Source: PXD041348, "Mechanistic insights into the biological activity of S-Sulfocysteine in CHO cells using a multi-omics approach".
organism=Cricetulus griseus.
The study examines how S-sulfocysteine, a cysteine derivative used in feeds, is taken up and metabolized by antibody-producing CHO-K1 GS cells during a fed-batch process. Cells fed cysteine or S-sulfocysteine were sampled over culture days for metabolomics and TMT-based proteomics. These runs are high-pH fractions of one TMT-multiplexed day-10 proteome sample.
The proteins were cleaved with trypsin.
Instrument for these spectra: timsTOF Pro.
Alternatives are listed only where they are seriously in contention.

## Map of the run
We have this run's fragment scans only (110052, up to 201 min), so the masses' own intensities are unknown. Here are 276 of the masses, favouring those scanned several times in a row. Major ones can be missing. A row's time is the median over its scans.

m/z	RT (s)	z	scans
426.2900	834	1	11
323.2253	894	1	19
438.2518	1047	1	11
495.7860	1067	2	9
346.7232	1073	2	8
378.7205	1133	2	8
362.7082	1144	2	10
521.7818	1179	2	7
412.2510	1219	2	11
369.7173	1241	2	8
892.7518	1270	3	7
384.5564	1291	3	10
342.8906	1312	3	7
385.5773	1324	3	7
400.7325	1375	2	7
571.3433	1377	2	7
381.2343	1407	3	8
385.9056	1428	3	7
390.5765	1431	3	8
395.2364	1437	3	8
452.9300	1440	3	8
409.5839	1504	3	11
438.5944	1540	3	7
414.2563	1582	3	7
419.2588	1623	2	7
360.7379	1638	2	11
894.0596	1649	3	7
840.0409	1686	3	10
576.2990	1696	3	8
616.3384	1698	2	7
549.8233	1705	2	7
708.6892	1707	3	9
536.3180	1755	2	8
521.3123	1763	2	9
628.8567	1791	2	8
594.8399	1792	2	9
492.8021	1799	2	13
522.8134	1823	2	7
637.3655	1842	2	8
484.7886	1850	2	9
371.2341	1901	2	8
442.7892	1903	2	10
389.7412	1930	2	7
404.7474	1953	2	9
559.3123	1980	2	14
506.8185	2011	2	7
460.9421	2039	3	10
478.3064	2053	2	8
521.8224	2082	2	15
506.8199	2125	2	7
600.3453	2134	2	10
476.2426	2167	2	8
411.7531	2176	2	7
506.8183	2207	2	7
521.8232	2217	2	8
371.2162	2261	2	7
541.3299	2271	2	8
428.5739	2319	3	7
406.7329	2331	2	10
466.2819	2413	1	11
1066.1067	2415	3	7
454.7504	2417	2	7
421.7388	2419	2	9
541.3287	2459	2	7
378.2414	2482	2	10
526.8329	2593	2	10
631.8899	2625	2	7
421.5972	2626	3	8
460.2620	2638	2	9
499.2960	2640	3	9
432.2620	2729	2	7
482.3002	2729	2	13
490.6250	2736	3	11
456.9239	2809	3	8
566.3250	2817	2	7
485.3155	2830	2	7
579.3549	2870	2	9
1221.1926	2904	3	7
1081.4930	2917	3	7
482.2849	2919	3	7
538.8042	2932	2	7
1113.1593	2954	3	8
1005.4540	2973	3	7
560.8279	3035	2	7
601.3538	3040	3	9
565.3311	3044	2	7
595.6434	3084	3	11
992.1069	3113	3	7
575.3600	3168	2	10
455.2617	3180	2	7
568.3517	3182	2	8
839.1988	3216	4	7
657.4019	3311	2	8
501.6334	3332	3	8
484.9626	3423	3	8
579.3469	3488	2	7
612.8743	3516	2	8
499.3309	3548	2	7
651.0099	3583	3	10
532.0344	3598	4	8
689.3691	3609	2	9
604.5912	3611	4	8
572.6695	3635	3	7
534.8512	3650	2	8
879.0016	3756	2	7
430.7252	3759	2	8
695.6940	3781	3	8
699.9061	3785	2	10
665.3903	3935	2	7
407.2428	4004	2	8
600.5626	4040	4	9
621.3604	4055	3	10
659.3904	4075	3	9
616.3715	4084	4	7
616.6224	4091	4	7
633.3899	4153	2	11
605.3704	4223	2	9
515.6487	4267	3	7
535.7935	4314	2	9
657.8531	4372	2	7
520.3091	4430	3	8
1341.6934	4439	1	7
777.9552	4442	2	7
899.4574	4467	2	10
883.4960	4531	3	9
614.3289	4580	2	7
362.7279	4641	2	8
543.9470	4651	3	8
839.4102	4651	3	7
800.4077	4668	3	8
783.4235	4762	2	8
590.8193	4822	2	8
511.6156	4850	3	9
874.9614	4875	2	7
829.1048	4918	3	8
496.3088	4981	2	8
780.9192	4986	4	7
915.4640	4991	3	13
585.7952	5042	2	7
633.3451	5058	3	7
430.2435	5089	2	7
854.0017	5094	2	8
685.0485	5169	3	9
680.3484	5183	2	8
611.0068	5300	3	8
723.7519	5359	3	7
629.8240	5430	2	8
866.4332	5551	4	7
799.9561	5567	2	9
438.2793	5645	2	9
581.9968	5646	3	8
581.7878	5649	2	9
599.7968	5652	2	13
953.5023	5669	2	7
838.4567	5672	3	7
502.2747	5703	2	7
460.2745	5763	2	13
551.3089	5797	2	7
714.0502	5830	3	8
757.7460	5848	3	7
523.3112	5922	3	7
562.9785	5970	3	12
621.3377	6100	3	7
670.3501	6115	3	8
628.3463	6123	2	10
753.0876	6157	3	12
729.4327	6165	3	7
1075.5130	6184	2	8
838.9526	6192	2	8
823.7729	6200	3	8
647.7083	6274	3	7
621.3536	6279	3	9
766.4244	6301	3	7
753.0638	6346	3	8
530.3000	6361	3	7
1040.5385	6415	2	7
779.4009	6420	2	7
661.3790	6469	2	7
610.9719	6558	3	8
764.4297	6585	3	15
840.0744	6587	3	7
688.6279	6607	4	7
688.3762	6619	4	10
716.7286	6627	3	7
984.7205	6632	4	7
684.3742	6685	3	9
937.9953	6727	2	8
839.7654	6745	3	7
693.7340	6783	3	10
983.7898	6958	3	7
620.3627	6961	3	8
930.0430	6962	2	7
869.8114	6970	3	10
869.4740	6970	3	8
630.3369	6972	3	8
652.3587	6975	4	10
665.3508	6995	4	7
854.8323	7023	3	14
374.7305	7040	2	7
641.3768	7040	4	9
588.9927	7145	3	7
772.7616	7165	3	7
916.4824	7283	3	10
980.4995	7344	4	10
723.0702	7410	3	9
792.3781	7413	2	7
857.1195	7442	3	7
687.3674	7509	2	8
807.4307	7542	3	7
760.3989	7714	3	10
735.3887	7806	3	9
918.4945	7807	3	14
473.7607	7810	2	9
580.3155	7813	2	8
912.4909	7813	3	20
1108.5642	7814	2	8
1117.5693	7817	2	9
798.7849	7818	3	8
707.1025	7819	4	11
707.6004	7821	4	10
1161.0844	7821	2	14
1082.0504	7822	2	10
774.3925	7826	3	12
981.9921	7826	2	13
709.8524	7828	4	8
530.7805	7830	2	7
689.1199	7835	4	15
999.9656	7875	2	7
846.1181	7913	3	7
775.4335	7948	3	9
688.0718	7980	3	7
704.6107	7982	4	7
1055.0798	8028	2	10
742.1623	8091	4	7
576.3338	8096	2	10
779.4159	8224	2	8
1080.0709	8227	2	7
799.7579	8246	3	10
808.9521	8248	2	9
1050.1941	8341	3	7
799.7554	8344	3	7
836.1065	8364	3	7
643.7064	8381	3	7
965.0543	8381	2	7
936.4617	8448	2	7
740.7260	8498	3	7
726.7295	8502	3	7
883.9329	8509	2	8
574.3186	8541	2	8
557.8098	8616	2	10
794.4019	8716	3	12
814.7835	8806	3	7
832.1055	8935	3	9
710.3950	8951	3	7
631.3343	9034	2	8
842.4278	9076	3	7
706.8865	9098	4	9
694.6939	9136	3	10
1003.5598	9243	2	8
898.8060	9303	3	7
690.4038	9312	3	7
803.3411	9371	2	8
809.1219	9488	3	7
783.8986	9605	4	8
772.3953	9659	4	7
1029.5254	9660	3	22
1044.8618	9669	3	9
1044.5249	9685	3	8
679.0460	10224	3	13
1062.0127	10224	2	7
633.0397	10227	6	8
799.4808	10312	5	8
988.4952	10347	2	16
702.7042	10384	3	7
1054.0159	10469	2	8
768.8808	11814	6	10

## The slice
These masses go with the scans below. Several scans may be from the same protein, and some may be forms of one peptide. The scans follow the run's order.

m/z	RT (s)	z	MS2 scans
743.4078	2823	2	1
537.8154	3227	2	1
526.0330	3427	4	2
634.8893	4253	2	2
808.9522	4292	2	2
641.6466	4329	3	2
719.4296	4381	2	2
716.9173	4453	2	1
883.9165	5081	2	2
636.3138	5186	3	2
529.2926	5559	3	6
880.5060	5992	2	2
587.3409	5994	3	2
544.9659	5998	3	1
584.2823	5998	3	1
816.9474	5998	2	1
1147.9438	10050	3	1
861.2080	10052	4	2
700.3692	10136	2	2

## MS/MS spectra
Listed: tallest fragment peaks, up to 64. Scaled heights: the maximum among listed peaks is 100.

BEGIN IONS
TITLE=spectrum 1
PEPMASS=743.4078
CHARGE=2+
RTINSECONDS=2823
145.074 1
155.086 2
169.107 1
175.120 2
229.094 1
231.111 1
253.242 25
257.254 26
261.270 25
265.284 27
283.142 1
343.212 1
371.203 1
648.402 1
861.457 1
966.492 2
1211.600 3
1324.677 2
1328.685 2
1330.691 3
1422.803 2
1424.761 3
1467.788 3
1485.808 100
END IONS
Sequence: (+304.21)-SAGGVAGGPAAGPGR (confidence 60%)
From: Mitoferrin-2 isoform X2 (Slc25a28, A0A8C2MHG8), if the peptide is right
Fragment matches:
  175.120 y1
  1485.808 parent

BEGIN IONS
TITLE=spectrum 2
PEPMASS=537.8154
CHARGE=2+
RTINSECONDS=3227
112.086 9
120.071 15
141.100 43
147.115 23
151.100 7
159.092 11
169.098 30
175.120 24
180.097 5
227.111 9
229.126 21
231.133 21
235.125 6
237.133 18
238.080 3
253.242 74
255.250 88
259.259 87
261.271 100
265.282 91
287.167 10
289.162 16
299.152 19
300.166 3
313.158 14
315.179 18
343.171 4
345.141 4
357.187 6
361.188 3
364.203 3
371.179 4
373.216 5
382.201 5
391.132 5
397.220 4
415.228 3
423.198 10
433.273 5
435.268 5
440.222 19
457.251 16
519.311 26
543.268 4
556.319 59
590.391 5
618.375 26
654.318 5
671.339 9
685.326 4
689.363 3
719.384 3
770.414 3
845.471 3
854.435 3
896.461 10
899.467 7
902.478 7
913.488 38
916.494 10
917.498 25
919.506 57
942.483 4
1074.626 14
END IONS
Sequence: (+304.21)-VDVPANR (confidence 95%)
From: Phenylalanine--tRNA ligase beta subunit (Farsb, A0A9J7F7M2)
Fragment matches:
  175.120 y1
  289.162 y2
  457.251 y4
  229.126 y4^2
  556.319 y5
  671.339 y6
  519.311 b2
  618.375 b3
  343.171 y3-NH3
  440.222 y4-NH3
  654.318 y6-NH3
  590.391 a3
  1074.626 parent
  112.086 imm. R-NH3

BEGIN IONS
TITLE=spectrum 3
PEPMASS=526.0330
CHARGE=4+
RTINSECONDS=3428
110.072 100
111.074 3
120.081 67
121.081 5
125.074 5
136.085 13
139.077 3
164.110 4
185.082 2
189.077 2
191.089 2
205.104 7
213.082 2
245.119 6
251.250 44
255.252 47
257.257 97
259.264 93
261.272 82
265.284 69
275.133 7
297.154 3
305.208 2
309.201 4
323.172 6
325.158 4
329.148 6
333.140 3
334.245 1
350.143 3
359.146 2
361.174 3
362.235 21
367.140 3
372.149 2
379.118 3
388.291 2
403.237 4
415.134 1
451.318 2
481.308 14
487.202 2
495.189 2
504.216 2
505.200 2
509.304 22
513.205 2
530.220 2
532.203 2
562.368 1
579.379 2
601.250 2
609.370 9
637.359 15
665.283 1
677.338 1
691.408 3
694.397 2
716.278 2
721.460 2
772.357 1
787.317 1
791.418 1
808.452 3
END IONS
Sequence: (+304.21)-GFQVAPDHHNDQK(+304.21) (confidence 99%)
From: Cytoplasmic aconitate hydratase (H671_2g6033, A0A061IHU7)
Fragment matches:
  451.318 y1
  579.379 y2
  694.397 y3
  808.452 y4
  362.235 b1
  509.304 b2
  637.359 b3
  791.418 y4-NH3
  334.245 a1
  481.308 a2
  609.370 a3
  350.143 internal-PDH
  487.202 internal-PDHH
  601.250 internal-PDHHN
  716.278 internal-PDHHND
  110.072 imm. H
  120.081 imm. F
  111.074 imm. H iso1

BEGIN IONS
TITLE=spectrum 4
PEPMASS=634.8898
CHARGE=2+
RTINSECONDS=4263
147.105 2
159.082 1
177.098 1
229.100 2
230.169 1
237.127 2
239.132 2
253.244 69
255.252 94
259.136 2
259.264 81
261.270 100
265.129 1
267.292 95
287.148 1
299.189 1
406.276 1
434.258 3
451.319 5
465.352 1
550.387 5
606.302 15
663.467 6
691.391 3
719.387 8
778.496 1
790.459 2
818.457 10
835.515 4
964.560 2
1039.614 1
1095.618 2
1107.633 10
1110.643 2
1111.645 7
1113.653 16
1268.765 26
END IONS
Sequence: (+42.01)-M(+15.99)RFLLVK(+304.21) (confidence 45%)
From: PiRNA biogenesis protein EXD1 isoform X2 (Exd1, A0A9J7JSC4), if the peptide is right
Fragment matches:
  451.319 y1
  550.387 y2
  663.467 y3
  606.302 b4
  719.387 b5
  818.457 b6
  691.391 a5
  790.459 a6
  1268.765 parent

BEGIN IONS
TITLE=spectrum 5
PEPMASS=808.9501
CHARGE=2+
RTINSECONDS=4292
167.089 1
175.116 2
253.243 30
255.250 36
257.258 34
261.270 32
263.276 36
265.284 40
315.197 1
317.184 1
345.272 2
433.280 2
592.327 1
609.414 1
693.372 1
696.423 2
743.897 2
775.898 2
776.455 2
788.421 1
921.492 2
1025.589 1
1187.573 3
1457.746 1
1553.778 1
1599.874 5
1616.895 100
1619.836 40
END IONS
Sequence: (+304.21)-ATDTLDSTGK(+304.21) (confidence 90%)
From: Pseudouridylate synthase TRUB1 (Trub1, G3IET4)
Fragment matches:
  696.423 y4
  1025.589 y7
  592.327 b3
  693.372 b4
  921.492 b6
  1616.895 parent

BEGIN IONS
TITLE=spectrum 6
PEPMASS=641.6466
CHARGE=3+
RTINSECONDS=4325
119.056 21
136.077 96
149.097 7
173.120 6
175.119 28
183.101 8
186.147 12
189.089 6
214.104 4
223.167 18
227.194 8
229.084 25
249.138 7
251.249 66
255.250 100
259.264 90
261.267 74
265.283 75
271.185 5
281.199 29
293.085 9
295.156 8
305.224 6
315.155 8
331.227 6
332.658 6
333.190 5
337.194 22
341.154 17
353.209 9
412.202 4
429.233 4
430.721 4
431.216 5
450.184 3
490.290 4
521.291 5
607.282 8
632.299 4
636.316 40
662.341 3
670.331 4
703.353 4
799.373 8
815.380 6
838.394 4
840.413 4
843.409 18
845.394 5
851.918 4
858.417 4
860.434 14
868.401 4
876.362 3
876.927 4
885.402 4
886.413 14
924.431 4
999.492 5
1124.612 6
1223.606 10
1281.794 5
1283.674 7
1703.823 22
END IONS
Sequence: (+304.21)-SEDYSLPAYM(+15.99)DRR (confidence 99%)
From: Cytochrome c oxidase subunit 4 (LOC100770670, G3GRW1)
Fragment matches:
  175.119 y1
  924.431 y7
  521.291 b2
  636.316 b3
  799.373 b4
  886.413 b5
  999.492 b6
  860.434 y7-CH4SO
  868.401 b5-H2O
  858.417 a5
  136.077 imm. Y

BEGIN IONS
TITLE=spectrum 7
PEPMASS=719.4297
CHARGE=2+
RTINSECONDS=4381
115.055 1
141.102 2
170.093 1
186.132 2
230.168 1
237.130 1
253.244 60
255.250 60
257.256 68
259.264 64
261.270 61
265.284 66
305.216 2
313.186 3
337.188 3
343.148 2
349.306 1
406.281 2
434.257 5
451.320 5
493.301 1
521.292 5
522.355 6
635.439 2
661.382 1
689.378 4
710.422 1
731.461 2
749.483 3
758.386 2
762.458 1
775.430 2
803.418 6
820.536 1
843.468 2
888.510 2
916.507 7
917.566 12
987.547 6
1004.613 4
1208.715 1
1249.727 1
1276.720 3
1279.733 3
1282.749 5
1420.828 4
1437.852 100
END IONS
Sequence: (+304.21)-ESPANLAK(+304.21) (confidence 90%)
From: Phenylalanine--tRNA ligase beta subunit (Farsb, A0A9J7F7M2)
Fragment matches:
  451.320 y1
  522.355 y2
  635.439 y3
  749.483 y4
  820.536 y5
  917.566 y6
  1004.613 y7
  434.257 b1
  521.292 b2
  689.378 b4
  803.418 b5
  916.507 b6
  987.547 b7
  493.301 a2
  661.382 a4
  775.430 a5
  888.510 a6
  710.422 parent-H2O^2
  1437.852 parent
  305.216 tag ion

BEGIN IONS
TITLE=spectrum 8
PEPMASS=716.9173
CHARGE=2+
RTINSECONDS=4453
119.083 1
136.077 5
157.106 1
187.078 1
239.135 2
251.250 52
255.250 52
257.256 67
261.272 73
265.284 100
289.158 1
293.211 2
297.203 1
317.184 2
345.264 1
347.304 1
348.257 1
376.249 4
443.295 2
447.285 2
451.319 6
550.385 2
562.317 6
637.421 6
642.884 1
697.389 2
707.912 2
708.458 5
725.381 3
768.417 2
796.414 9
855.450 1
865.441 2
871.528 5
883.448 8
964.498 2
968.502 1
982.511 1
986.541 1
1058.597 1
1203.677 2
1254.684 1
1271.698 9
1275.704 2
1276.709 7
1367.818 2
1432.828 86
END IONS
Sequence: (+304.21)-AADYASVK(+304.21) (confidence 90%)
From: Putative protein-lysine deacylase ABHD14B (Abhd14b, G3H894)
Fragment matches:
  451.319 y1
  550.385 y2
  637.421 y3
  708.458 y4
  871.528 y5
  986.541 y6
  376.249 b1
  447.285 b2
  562.317 b3
  725.381 b4
  796.414 b5
  883.448 b6
  982.511 b7
  865.441 b6-H2O
  964.498 b7-H2O
  348.257 a1
  768.417 a5
  855.450 a6
  707.912 parent-H2O^2
  1432.828 parent
  136.077 imm. Y

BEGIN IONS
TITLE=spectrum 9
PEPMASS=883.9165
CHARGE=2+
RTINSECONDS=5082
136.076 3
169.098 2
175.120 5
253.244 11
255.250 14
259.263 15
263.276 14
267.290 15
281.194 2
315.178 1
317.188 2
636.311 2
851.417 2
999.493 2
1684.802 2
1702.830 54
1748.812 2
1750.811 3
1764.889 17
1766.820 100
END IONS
Against scan 6, this peptide measures about 156.10 Da lighter. Shared peaks include scan 6's b3, b6 and y1.
Sequence: (+304.21)-SEDYSLPAYM(+15.99)DR (confidence 90%)
From: Cytochrome c oxidase subunit 4 (LOC100770670, G3GRW1)
Fragment matches:
  175.120 y1
  636.311 b3
  999.493 b6
  1766.820 parent
  136.076 imm. Y

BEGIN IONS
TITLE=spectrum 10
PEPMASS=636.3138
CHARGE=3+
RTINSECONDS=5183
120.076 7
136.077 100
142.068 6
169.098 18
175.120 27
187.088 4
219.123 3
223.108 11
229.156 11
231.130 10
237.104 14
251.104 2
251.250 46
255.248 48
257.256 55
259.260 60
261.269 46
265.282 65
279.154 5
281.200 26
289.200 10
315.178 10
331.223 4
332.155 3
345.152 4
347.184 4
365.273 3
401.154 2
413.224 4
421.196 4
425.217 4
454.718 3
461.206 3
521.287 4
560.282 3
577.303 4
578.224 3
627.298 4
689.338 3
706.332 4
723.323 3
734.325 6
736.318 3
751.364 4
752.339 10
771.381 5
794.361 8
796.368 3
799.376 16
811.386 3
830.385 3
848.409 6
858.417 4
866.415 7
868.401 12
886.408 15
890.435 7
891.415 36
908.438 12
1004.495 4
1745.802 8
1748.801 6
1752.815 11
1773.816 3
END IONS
Compared with scan 6, the neutral mass is about 16.00 Da lighter. Shared peaks include that scan's b2, b4, b5 and y1. Moved by the same mass: scan 6's y7 to 908.438.
Sequence: (+304.21)-SEDYSLPAYMDRR (confidence 99%)
From: Cytochrome c oxidase subunit 4 (LOC100770670, G3GRW1)
Fragment matches:
  175.120 y1
  331.223 y2
  811.386 y6
  908.438 y7
  454.718 y7^2
  521.287 b2
  799.376 b4
  886.408 b5
  723.323 y5-NH3
  794.361 y6-NH3
  890.435 y7-H2O
  891.415 y7-NH3
  1004.495 y8-NH3
  868.401 b5-H2O
  771.381 a4
  858.417 a5
  578.224 internal-PAYMD
  734.325 internal-PAYMDR
  136.077 imm. Y

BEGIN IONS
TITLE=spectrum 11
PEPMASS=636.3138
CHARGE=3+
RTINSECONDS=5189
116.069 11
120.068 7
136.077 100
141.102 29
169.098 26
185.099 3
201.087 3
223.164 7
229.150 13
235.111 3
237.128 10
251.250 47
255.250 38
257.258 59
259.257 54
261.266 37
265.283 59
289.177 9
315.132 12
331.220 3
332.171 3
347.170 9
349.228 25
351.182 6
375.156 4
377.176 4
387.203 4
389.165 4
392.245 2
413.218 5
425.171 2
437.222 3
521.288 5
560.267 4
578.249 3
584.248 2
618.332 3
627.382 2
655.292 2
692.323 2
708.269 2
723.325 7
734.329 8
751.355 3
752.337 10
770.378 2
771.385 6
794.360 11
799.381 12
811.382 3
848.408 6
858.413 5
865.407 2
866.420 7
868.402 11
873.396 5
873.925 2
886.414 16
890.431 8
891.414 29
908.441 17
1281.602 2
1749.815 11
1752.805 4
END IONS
Same precursor as scan 10 and at about the same time. The peaks in common include that scan's b2, b4, b5, y2, y6 and y7.
Sequence: (+304.21)-SEDYSLPAYMDRR (confidence 99%)
From: Cytochrome c oxidase subunit 4 (LOC100770670, G3GRW1)
Fragment matches:
  331.220 y2
  811.382 y6
  908.441 y7
  392.245 b1
  521.288 b2
  799.381 b4
  886.414 b5
  560.267 y4-NH3
  723.325 y5-NH3
  794.360 y6-NH3
  890.431 y7-H2O
  891.414 y7-NH3
  868.402 b5-H2O
  771.385 a4
  858.413 a5
  734.329 internal-PAYMDR
  136.077 imm. Y

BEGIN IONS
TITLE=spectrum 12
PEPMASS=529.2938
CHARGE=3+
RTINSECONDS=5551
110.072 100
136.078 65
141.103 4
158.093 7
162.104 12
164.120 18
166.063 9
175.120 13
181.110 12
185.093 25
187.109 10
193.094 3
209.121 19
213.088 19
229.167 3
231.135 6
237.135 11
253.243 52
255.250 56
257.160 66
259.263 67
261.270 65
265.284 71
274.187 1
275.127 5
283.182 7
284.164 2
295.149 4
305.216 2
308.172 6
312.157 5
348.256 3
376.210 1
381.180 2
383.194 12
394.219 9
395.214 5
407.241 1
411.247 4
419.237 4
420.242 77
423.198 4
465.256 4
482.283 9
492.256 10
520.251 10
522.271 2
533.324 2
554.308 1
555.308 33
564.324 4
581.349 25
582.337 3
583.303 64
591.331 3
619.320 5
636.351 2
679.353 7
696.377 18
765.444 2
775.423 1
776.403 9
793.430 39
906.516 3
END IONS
Sequence: (+304.21)-DYPLPDVAHVR (confidence 99%)
From: Cytochrome c oxidase subunit 4 (LOC100770670, G3GRW1)
Fragment matches:
  175.120 y1
  274.187 y2
  411.247 y3
  482.283 y4
  581.349 y5
  696.377 y6
  906.516 y8
  420.242 b1
  583.303 b2
  793.430 b4
  158.093 y1-NH3
  257.160 y2-NH3
  394.219 y3-NH3
  465.256 y4-NH3
  564.324 y5-NH3
  679.353 y6-NH3
  776.403 y7-NH3
  775.423 b4-H2O
  555.308 a2
  765.444 a4
  185.093 internal-PD-CO
  213.088 internal-PD
  237.135 internal-HV
  308.172 internal-VAH
  312.157 internal-PDV
  383.194 internal-PDVA
  407.241 internal-VAHV
  423.198 internal-DVAH
  520.251 internal-PDVAH
  619.320 internal-PDVAHV
  110.072 imm. H
  136.078 imm. Y
  305.216 tag ion

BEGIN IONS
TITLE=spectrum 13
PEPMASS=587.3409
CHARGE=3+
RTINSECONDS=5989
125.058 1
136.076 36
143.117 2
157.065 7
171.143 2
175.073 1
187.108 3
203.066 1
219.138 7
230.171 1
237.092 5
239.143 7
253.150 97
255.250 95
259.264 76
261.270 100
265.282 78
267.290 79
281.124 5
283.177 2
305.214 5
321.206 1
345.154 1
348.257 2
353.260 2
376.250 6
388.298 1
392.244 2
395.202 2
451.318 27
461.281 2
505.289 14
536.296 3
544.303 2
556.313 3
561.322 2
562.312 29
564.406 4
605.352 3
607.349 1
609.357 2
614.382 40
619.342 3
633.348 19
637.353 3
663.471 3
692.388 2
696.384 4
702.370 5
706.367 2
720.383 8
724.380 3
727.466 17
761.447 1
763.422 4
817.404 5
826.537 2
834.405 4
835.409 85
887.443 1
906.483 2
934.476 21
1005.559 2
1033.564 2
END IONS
Sequence: (+304.21)-AEGASDVVLYK(+304.21) (confidence 99%)
From: Phenylalanine--tRNA ligase beta subunit (Farsb, A0A9J7F7M2)
Fragment matches:
  451.318 y1
  614.382 y2
  727.466 y3
  826.537 y4
  376.250 b1
  505.289 b2
  562.312 b3
  633.348 b4
  720.383 b5
  835.409 b6
  934.476 b7
  544.303 b3-H2O
  702.370 b5-H2O
  817.404 b6-H2O
  348.257 a1
  605.352 a4
  692.388 a5
  906.483 a7
  136.076 imm. Y
  305.214 tag ion
Likely also present: (+304.21)-SSGTSYPDVLK(+304.21) [z=3] - b3 536.296, y2 564.406, y3 663.471, b5 724.380, b6 887.443

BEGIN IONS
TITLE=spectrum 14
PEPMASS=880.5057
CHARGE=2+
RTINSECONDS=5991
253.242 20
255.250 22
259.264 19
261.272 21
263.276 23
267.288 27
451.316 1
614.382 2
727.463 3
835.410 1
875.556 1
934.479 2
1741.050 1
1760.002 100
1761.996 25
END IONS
Same neutral mass as scan 13, in a different charge state and at about the same time. Recurring here: scan 13's b6, b7, y1, y2 and y3.
Sequence: (+304.21)-AEGASDVVLYK(+304.21) (confidence 90%)
From: Phenylalanine--tRNA ligase beta subunit (Farsb, A0A9J7F7M2)
Fragment matches:
  451.316 y1
  614.382 y2
  727.463 y3
  835.410 b6
  934.479 b7
  1760.002 parent

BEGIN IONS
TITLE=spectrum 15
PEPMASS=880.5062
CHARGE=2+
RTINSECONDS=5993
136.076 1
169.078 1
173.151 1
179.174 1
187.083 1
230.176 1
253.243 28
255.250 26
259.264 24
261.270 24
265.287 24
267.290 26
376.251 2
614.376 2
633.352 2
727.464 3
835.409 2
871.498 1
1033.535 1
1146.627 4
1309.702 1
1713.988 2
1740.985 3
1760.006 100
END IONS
Same precursor as scan 14 and at about the same time. Shared peaks include that scan's b6, y2 and y3.
Sequence: (+304.21)-AEGASDVVLYK(+304.21) (confidence 90%)
From: Phenylalanine--tRNA ligase beta subunit (Farsb, A0A9J7F7M2)
Fragment matches:
  614.376 y2
  727.464 y3
  376.251 b1
  633.352 b4
  835.409 b6
  1033.535 b8
  1146.627 b9
  1309.702 b10
  871.498 parent-H2O^2
  1760.006 parent
  136.076 imm. Y

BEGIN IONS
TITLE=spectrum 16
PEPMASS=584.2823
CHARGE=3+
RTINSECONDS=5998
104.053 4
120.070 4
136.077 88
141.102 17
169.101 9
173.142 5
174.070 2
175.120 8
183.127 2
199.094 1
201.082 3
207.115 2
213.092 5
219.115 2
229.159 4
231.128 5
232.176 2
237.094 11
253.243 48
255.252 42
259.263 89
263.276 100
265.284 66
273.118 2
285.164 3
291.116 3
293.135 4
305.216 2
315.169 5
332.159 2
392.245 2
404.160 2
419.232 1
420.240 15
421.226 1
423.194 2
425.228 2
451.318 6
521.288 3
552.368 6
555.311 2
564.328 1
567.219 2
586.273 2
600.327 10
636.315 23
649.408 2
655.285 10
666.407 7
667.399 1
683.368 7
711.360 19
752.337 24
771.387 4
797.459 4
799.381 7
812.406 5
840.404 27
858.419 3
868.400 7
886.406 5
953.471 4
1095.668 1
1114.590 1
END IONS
Relative to scan 10, this peptide measures about 156.09 Da lighter. The peaks in common include that scan's b2, b4, b5 and y1. Moved by the same mass: that scan's y6 to 655.285 (y5 here), y7 to 752.337 (y6 here).
Sequence: (+304.21)-SEDYSLPAYMDR (confidence 99%)
From: Cytochrome c oxidase subunit 4 (LOC100770670, G3GRW1)
Fragment matches:
  175.120 y1
  655.285 y5
  752.337 y6
  392.245 b1
  521.288 b2
  636.315 b3
  799.381 b4
  886.406 b5
  273.118 y2-NH3
  404.160 y3-NH3
  567.219 y4-NH3
  868.400 b5-H2O
  771.387 a4
  858.419 a5
  332.159 internal-PAY
  104.053 imm. M
  136.077 imm. Y
  305.216 tag ion

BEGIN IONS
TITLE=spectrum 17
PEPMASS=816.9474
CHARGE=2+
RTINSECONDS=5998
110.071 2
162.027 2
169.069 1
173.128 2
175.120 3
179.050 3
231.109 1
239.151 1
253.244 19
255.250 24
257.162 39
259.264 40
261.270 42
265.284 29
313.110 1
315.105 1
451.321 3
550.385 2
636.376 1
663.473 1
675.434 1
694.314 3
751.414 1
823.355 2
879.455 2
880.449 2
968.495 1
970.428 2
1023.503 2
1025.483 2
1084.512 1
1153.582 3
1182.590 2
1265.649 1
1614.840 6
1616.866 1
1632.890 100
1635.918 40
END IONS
Sequence: (+304.21)-NC(+57.02)DEFLVK(+304.21) (confidence 90%)
From: Cytoplasmic aconitate hydratase (H671_2g6033, A0A061IHU7)
Fragment matches:
  451.321 y1
  550.385 y2
  663.473 y3
  694.314 b3
  823.355 b4
  970.428 b5
  1182.590 b7
  1632.890 parent

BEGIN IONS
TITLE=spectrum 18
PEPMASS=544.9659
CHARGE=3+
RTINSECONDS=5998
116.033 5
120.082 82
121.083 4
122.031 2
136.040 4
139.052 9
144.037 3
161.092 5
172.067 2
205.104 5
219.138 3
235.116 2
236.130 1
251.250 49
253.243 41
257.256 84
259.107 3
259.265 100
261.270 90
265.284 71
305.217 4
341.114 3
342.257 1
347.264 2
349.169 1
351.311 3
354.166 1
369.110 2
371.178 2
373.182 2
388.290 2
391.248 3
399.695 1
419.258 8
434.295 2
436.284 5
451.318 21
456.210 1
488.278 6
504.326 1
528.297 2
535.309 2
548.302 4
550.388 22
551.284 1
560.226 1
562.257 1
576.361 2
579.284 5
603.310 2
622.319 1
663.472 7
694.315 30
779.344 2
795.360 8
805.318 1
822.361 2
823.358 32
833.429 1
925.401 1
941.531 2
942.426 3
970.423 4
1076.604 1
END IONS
Same neutral mass as scan 17, at another charge and at about the same time. Recurring here: scan 17's b3, b4, b5, y1, y2 and y3.
Sequence: (+304.21)-NC(+57.02)DEFLVK(+304.21) (confidence 99%)
From: Cytoplasmic aconitate hydratase (H671_2g6033, A0A061IHU7)
Fragment matches:
  451.318 y1
  550.388 y2
  663.472 y3
  419.258 b1
  579.284 b2
  694.315 b3
  823.358 b4
  970.423 b5
  434.295 y1-NH3
  562.257 b2-NH3
  795.360 a4
  942.426 a5
  120.082 imm. F
  305.217 tag ion

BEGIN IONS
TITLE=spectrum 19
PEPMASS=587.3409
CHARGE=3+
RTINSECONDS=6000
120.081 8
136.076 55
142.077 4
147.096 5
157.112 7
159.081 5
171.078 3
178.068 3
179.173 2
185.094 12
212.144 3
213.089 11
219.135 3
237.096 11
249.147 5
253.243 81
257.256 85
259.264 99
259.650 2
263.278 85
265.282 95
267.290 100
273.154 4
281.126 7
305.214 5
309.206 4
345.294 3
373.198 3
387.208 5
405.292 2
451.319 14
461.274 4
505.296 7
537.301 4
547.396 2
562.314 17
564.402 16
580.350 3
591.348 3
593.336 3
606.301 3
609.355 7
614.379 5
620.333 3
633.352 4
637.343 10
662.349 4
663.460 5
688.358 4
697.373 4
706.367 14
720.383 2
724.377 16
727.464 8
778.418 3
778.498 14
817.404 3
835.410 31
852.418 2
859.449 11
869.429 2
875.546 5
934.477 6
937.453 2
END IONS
The same precursor as scan 13 and at about the same time. The peaks in common include that scan's b3, b4, b5, b6, b7, y1, y2 and y3.
Sequence: (+304.21)-AEGASDVVLYK(+304.21) (confidence 99%)
From: Phenylalanine--tRNA ligase beta subunit (Farsb, A0A9J7F7M2)
Fragment matches:
  451.319 y1
  614.379 y2
  727.464 y3
  505.296 b2
  562.314 b3
  633.352 b4
  720.383 b5
  835.410 b6
  934.477 b7
  817.404 b6-H2O
  136.076 imm. Y
  305.214 tag ion
Likely also present: (+304.21)-SSGTSYPDVLK(+304.21) [z=3] - y2 564.402, b4 637.343, b5 724.377, y4 778.498, y5 875.546

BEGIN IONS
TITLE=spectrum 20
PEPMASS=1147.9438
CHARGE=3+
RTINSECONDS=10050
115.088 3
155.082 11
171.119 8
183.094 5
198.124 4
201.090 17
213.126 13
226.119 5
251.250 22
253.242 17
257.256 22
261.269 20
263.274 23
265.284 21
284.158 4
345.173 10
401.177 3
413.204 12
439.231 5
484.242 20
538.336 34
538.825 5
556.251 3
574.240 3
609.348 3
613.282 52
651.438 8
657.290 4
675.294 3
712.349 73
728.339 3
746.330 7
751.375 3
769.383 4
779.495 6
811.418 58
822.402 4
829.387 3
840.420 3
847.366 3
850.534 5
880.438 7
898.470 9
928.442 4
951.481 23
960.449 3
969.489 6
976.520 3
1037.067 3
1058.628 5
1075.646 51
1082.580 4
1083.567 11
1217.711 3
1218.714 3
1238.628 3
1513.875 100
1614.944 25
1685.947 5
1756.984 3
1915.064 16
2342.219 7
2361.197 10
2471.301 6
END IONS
Sequence: (+42.01)-AVAEAEVVSALTADSAGTAATPGAAAAPQAQLSK(+304.21) (confidence 99%)
From: Pseudouridylate synthase TRUB1 (Trub1, G3IET4)
Fragment matches:
  651.438 y3
  779.495 y4
  850.534 y5
  1075.646 y7
  1217.711 y9
  1513.875 y13
  1614.944 y14
  1685.947 y15
  1756.984 y16
  1915.064 y18
  1037.067 y20^2
  213.126 b2
  284.158 b3
  413.204 b4
  484.242 b5
  613.282 b6
  712.349 b7
  811.418 b8
  969.489 b10
  1082.580 b11
  1058.628 y7-NH3
  2342.219 y23-H2O
  880.438 b9-H2O
  951.481 b10-H2O
  155.082 internal-PG
  198.124 internal-PQ-CO
  226.119 internal-PQ
  439.231 internal-PGAAAA
  1218.714 y9 iso1

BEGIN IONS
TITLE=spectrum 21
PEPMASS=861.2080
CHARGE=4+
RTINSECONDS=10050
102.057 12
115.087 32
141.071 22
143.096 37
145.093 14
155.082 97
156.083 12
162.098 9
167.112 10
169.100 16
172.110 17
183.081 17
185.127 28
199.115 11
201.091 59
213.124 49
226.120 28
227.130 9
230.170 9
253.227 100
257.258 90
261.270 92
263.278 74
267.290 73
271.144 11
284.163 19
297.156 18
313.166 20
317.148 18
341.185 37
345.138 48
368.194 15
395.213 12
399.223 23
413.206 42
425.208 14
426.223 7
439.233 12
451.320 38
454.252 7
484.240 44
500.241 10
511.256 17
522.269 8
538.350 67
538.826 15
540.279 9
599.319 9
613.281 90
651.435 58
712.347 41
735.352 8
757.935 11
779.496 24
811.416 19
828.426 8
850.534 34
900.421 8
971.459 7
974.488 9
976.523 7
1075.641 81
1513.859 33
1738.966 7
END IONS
The same neutral mass as scan 20, at another charge and at about the same time. Recurring here: that scan's b6, b7, b8, y3, y4, y5, y7 and y13.
Sequence: (+42.01)-AVAEAEVVSALTADSAGTAATPGAAAAPQAQLSK(+304.21) (confidence 90%)
From: Pseudouridylate synthase TRUB1 (Trub1, G3IET4)
Fragment matches:
  451.320 y1
  538.350 y2
  651.435 y3
  779.496 y4
  850.534 y5
  1075.641 y7
  1513.859 y13
  213.124 b2
  284.163 b3
  413.206 b4
  484.240 b5
  613.281 b6
  712.347 b7
  811.416 b8
  1738.966 y16-H2O
  185.127 a2
  226.120 internal-PGA
  297.156 internal-APQ
  317.148 internal-SAGT
  345.138 internal-ADSA
  368.194 internal-AAPQ
  399.223 internal-AEVV
  439.233 internal-PGAAAA

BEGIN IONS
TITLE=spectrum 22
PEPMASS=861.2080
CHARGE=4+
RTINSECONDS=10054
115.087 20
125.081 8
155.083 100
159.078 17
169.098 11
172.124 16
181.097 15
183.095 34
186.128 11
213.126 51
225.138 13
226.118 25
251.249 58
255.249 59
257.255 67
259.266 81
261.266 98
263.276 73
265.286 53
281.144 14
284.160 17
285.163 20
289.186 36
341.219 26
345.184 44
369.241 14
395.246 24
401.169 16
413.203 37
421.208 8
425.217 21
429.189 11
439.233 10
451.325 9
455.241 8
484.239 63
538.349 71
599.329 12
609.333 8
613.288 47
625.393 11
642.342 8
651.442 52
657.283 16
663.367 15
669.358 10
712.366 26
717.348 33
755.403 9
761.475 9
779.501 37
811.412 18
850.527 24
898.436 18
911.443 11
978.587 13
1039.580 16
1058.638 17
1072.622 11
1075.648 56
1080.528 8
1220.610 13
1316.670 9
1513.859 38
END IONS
Same precursor as scan 21 and at about the same time. The peaks in common include scan 21's b8, y1, y2, y3, y4, y5, y7 and y13.
Sequence: (+42.01)-AVAEAEVVSALTADSAGTAATPGAAAAPQAQLSK(+304.21) (confidence 90%)
From: Pseudouridylate synthase TRUB1 (Trub1, G3IET4)
Fragment matches:
  451.325 y1
  538.349 y2
  651.442 y3
  779.501 y4
  850.527 y5
  978.587 y6
  1075.648 y7
  1513.859 y13
  213.126 b2
  284.160 b3
  413.203 b4
  484.239 b5
  613.288 b6
  811.412 b8
  898.436 b9
  761.475 y4-H2O
  226.118 internal-PGA
  401.169 internal-AEAE
  425.217 internal-PQAQ

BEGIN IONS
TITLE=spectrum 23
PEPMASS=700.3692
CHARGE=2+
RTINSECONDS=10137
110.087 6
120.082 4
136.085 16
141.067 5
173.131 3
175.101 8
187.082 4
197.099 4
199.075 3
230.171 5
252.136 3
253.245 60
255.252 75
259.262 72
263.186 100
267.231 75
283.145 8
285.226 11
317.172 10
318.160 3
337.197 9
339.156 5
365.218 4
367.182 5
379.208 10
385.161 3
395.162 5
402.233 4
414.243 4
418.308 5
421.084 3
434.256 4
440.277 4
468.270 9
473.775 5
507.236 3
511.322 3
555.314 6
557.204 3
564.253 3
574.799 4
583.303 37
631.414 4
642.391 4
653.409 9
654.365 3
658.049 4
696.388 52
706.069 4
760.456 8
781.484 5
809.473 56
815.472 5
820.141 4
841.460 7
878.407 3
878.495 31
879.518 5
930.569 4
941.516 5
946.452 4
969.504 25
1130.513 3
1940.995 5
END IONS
Sequence: (+304.21)-YDLLC(+57.02)LEGL (confidence 90%)
From: Phenylalanine--tRNA ligase beta subunit (Farsb, A0A9J7F7M2)
Fragment matches:
  318.160 y3
  468.270 b1
  583.303 b2
  696.388 b3
  809.473 b4
  969.504 b5
  440.277 a1
  555.314 a2

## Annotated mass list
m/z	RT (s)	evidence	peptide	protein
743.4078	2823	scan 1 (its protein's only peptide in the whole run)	(+304.21)-SAGGVAGGPAAGPGR (uncertain)	Slc25a28, if the peptide is right (rests on one peptide)
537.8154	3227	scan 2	(+304.21)-VDVPANR	Farsb
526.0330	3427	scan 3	(+304.21)-GFQVAPDHHNDQK(+304.21)	Cytoplasmic aconitate hydratase (A0A061IHU7)
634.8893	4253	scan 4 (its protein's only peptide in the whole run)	(+42.01)-M(+15.99)RFLLVK(+304.21) (only a guess)	Exd1, if the peptide is right (rests on one peptide)
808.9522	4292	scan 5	(+304.21)-ATDTLDSTGK(+304.21)	Trub1
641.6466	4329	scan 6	(+304.21)-SEDYSLPAYM(+15.99)DRR	Cytochrome c oxidase subunit 4 (G3GRW1)
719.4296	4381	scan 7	(+304.21)-ESPANLAK(+304.21)	Farsb
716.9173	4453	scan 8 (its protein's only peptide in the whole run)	(+304.21)-AADYASVK(+304.21)	Abhd14b (rests on one peptide)
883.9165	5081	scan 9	(+304.21)-SEDYSLPAYM(+15.99)DR	Cytochrome c oxidase subunit 4 (G3GRW1)
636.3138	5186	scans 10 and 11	(+304.21)-SEDYSLPAYMDRR	Cytochrome c oxidase subunit 4 (G3GRW1)
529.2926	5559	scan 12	(+304.21)-DYPLPDVAHVR	Cytochrome c oxidase subunit 4 (G3GRW1)
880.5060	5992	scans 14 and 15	(+304.21)-AEGASDVVLYK(+304.21)	Farsb
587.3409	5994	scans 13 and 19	(+304.21)-AEGASDVVLYK(+304.21)	Farsb
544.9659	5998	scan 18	(+304.21)-NC(+57.02)DEFLVK(+304.21)	Cytoplasmic aconitate hydratase (A0A061IHU7)
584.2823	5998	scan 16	(+304.21)-SEDYSLPAYMDR	Cytochrome c oxidase subunit 4 (G3GRW1)
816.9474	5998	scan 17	(+304.21)-NC(+57.02)DEFLVK(+304.21)	Cytoplasmic aconitate hydratase (A0A061IHU7)
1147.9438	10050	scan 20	(+42.01)-AVAEAEVVSALTADSAGTAATPGAAAAPQAQLSK(+304.21)	Trub1
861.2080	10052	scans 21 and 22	(+42.01)-AVAEAEVVSALTADSAGTAATPGAAAAPQAQLSK(+304.21)	Trub1
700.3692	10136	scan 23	(+304.21)-YDLLC(+57.02)LEGL	Farsb

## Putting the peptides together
- Scans 2, 7, 13, 14, 15, 19 and 23: 4 peptides of Phenylalanine--tRNA ligase beta subunit (Farsb, A0A9J7F7M2). These scans cover residues 54-80 and 322-329 of its 590 residues.
- Scans 3, 17 and 18: 2 peptides of Cytoplasmic aconitate hydratase (H671_2g6033, A0A061IHU7). These scans cover residues 76-83 and 428-440 of its 916 residues.
- Scans 5, 20, 21 and 22: 2 peptides of Pseudouridylate synthase TRUB1 (Trub1, G3IET4). These scans cover residues 2-35 and 135-144 of its 327 residues.
- Scans 6, 9, 10, 11, 12 and 16: 3 peptides of Cytochrome c oxidase subunit 4 (LOC100770670, G3GRW1). These scans cover residues 30-53 of its 169 residues.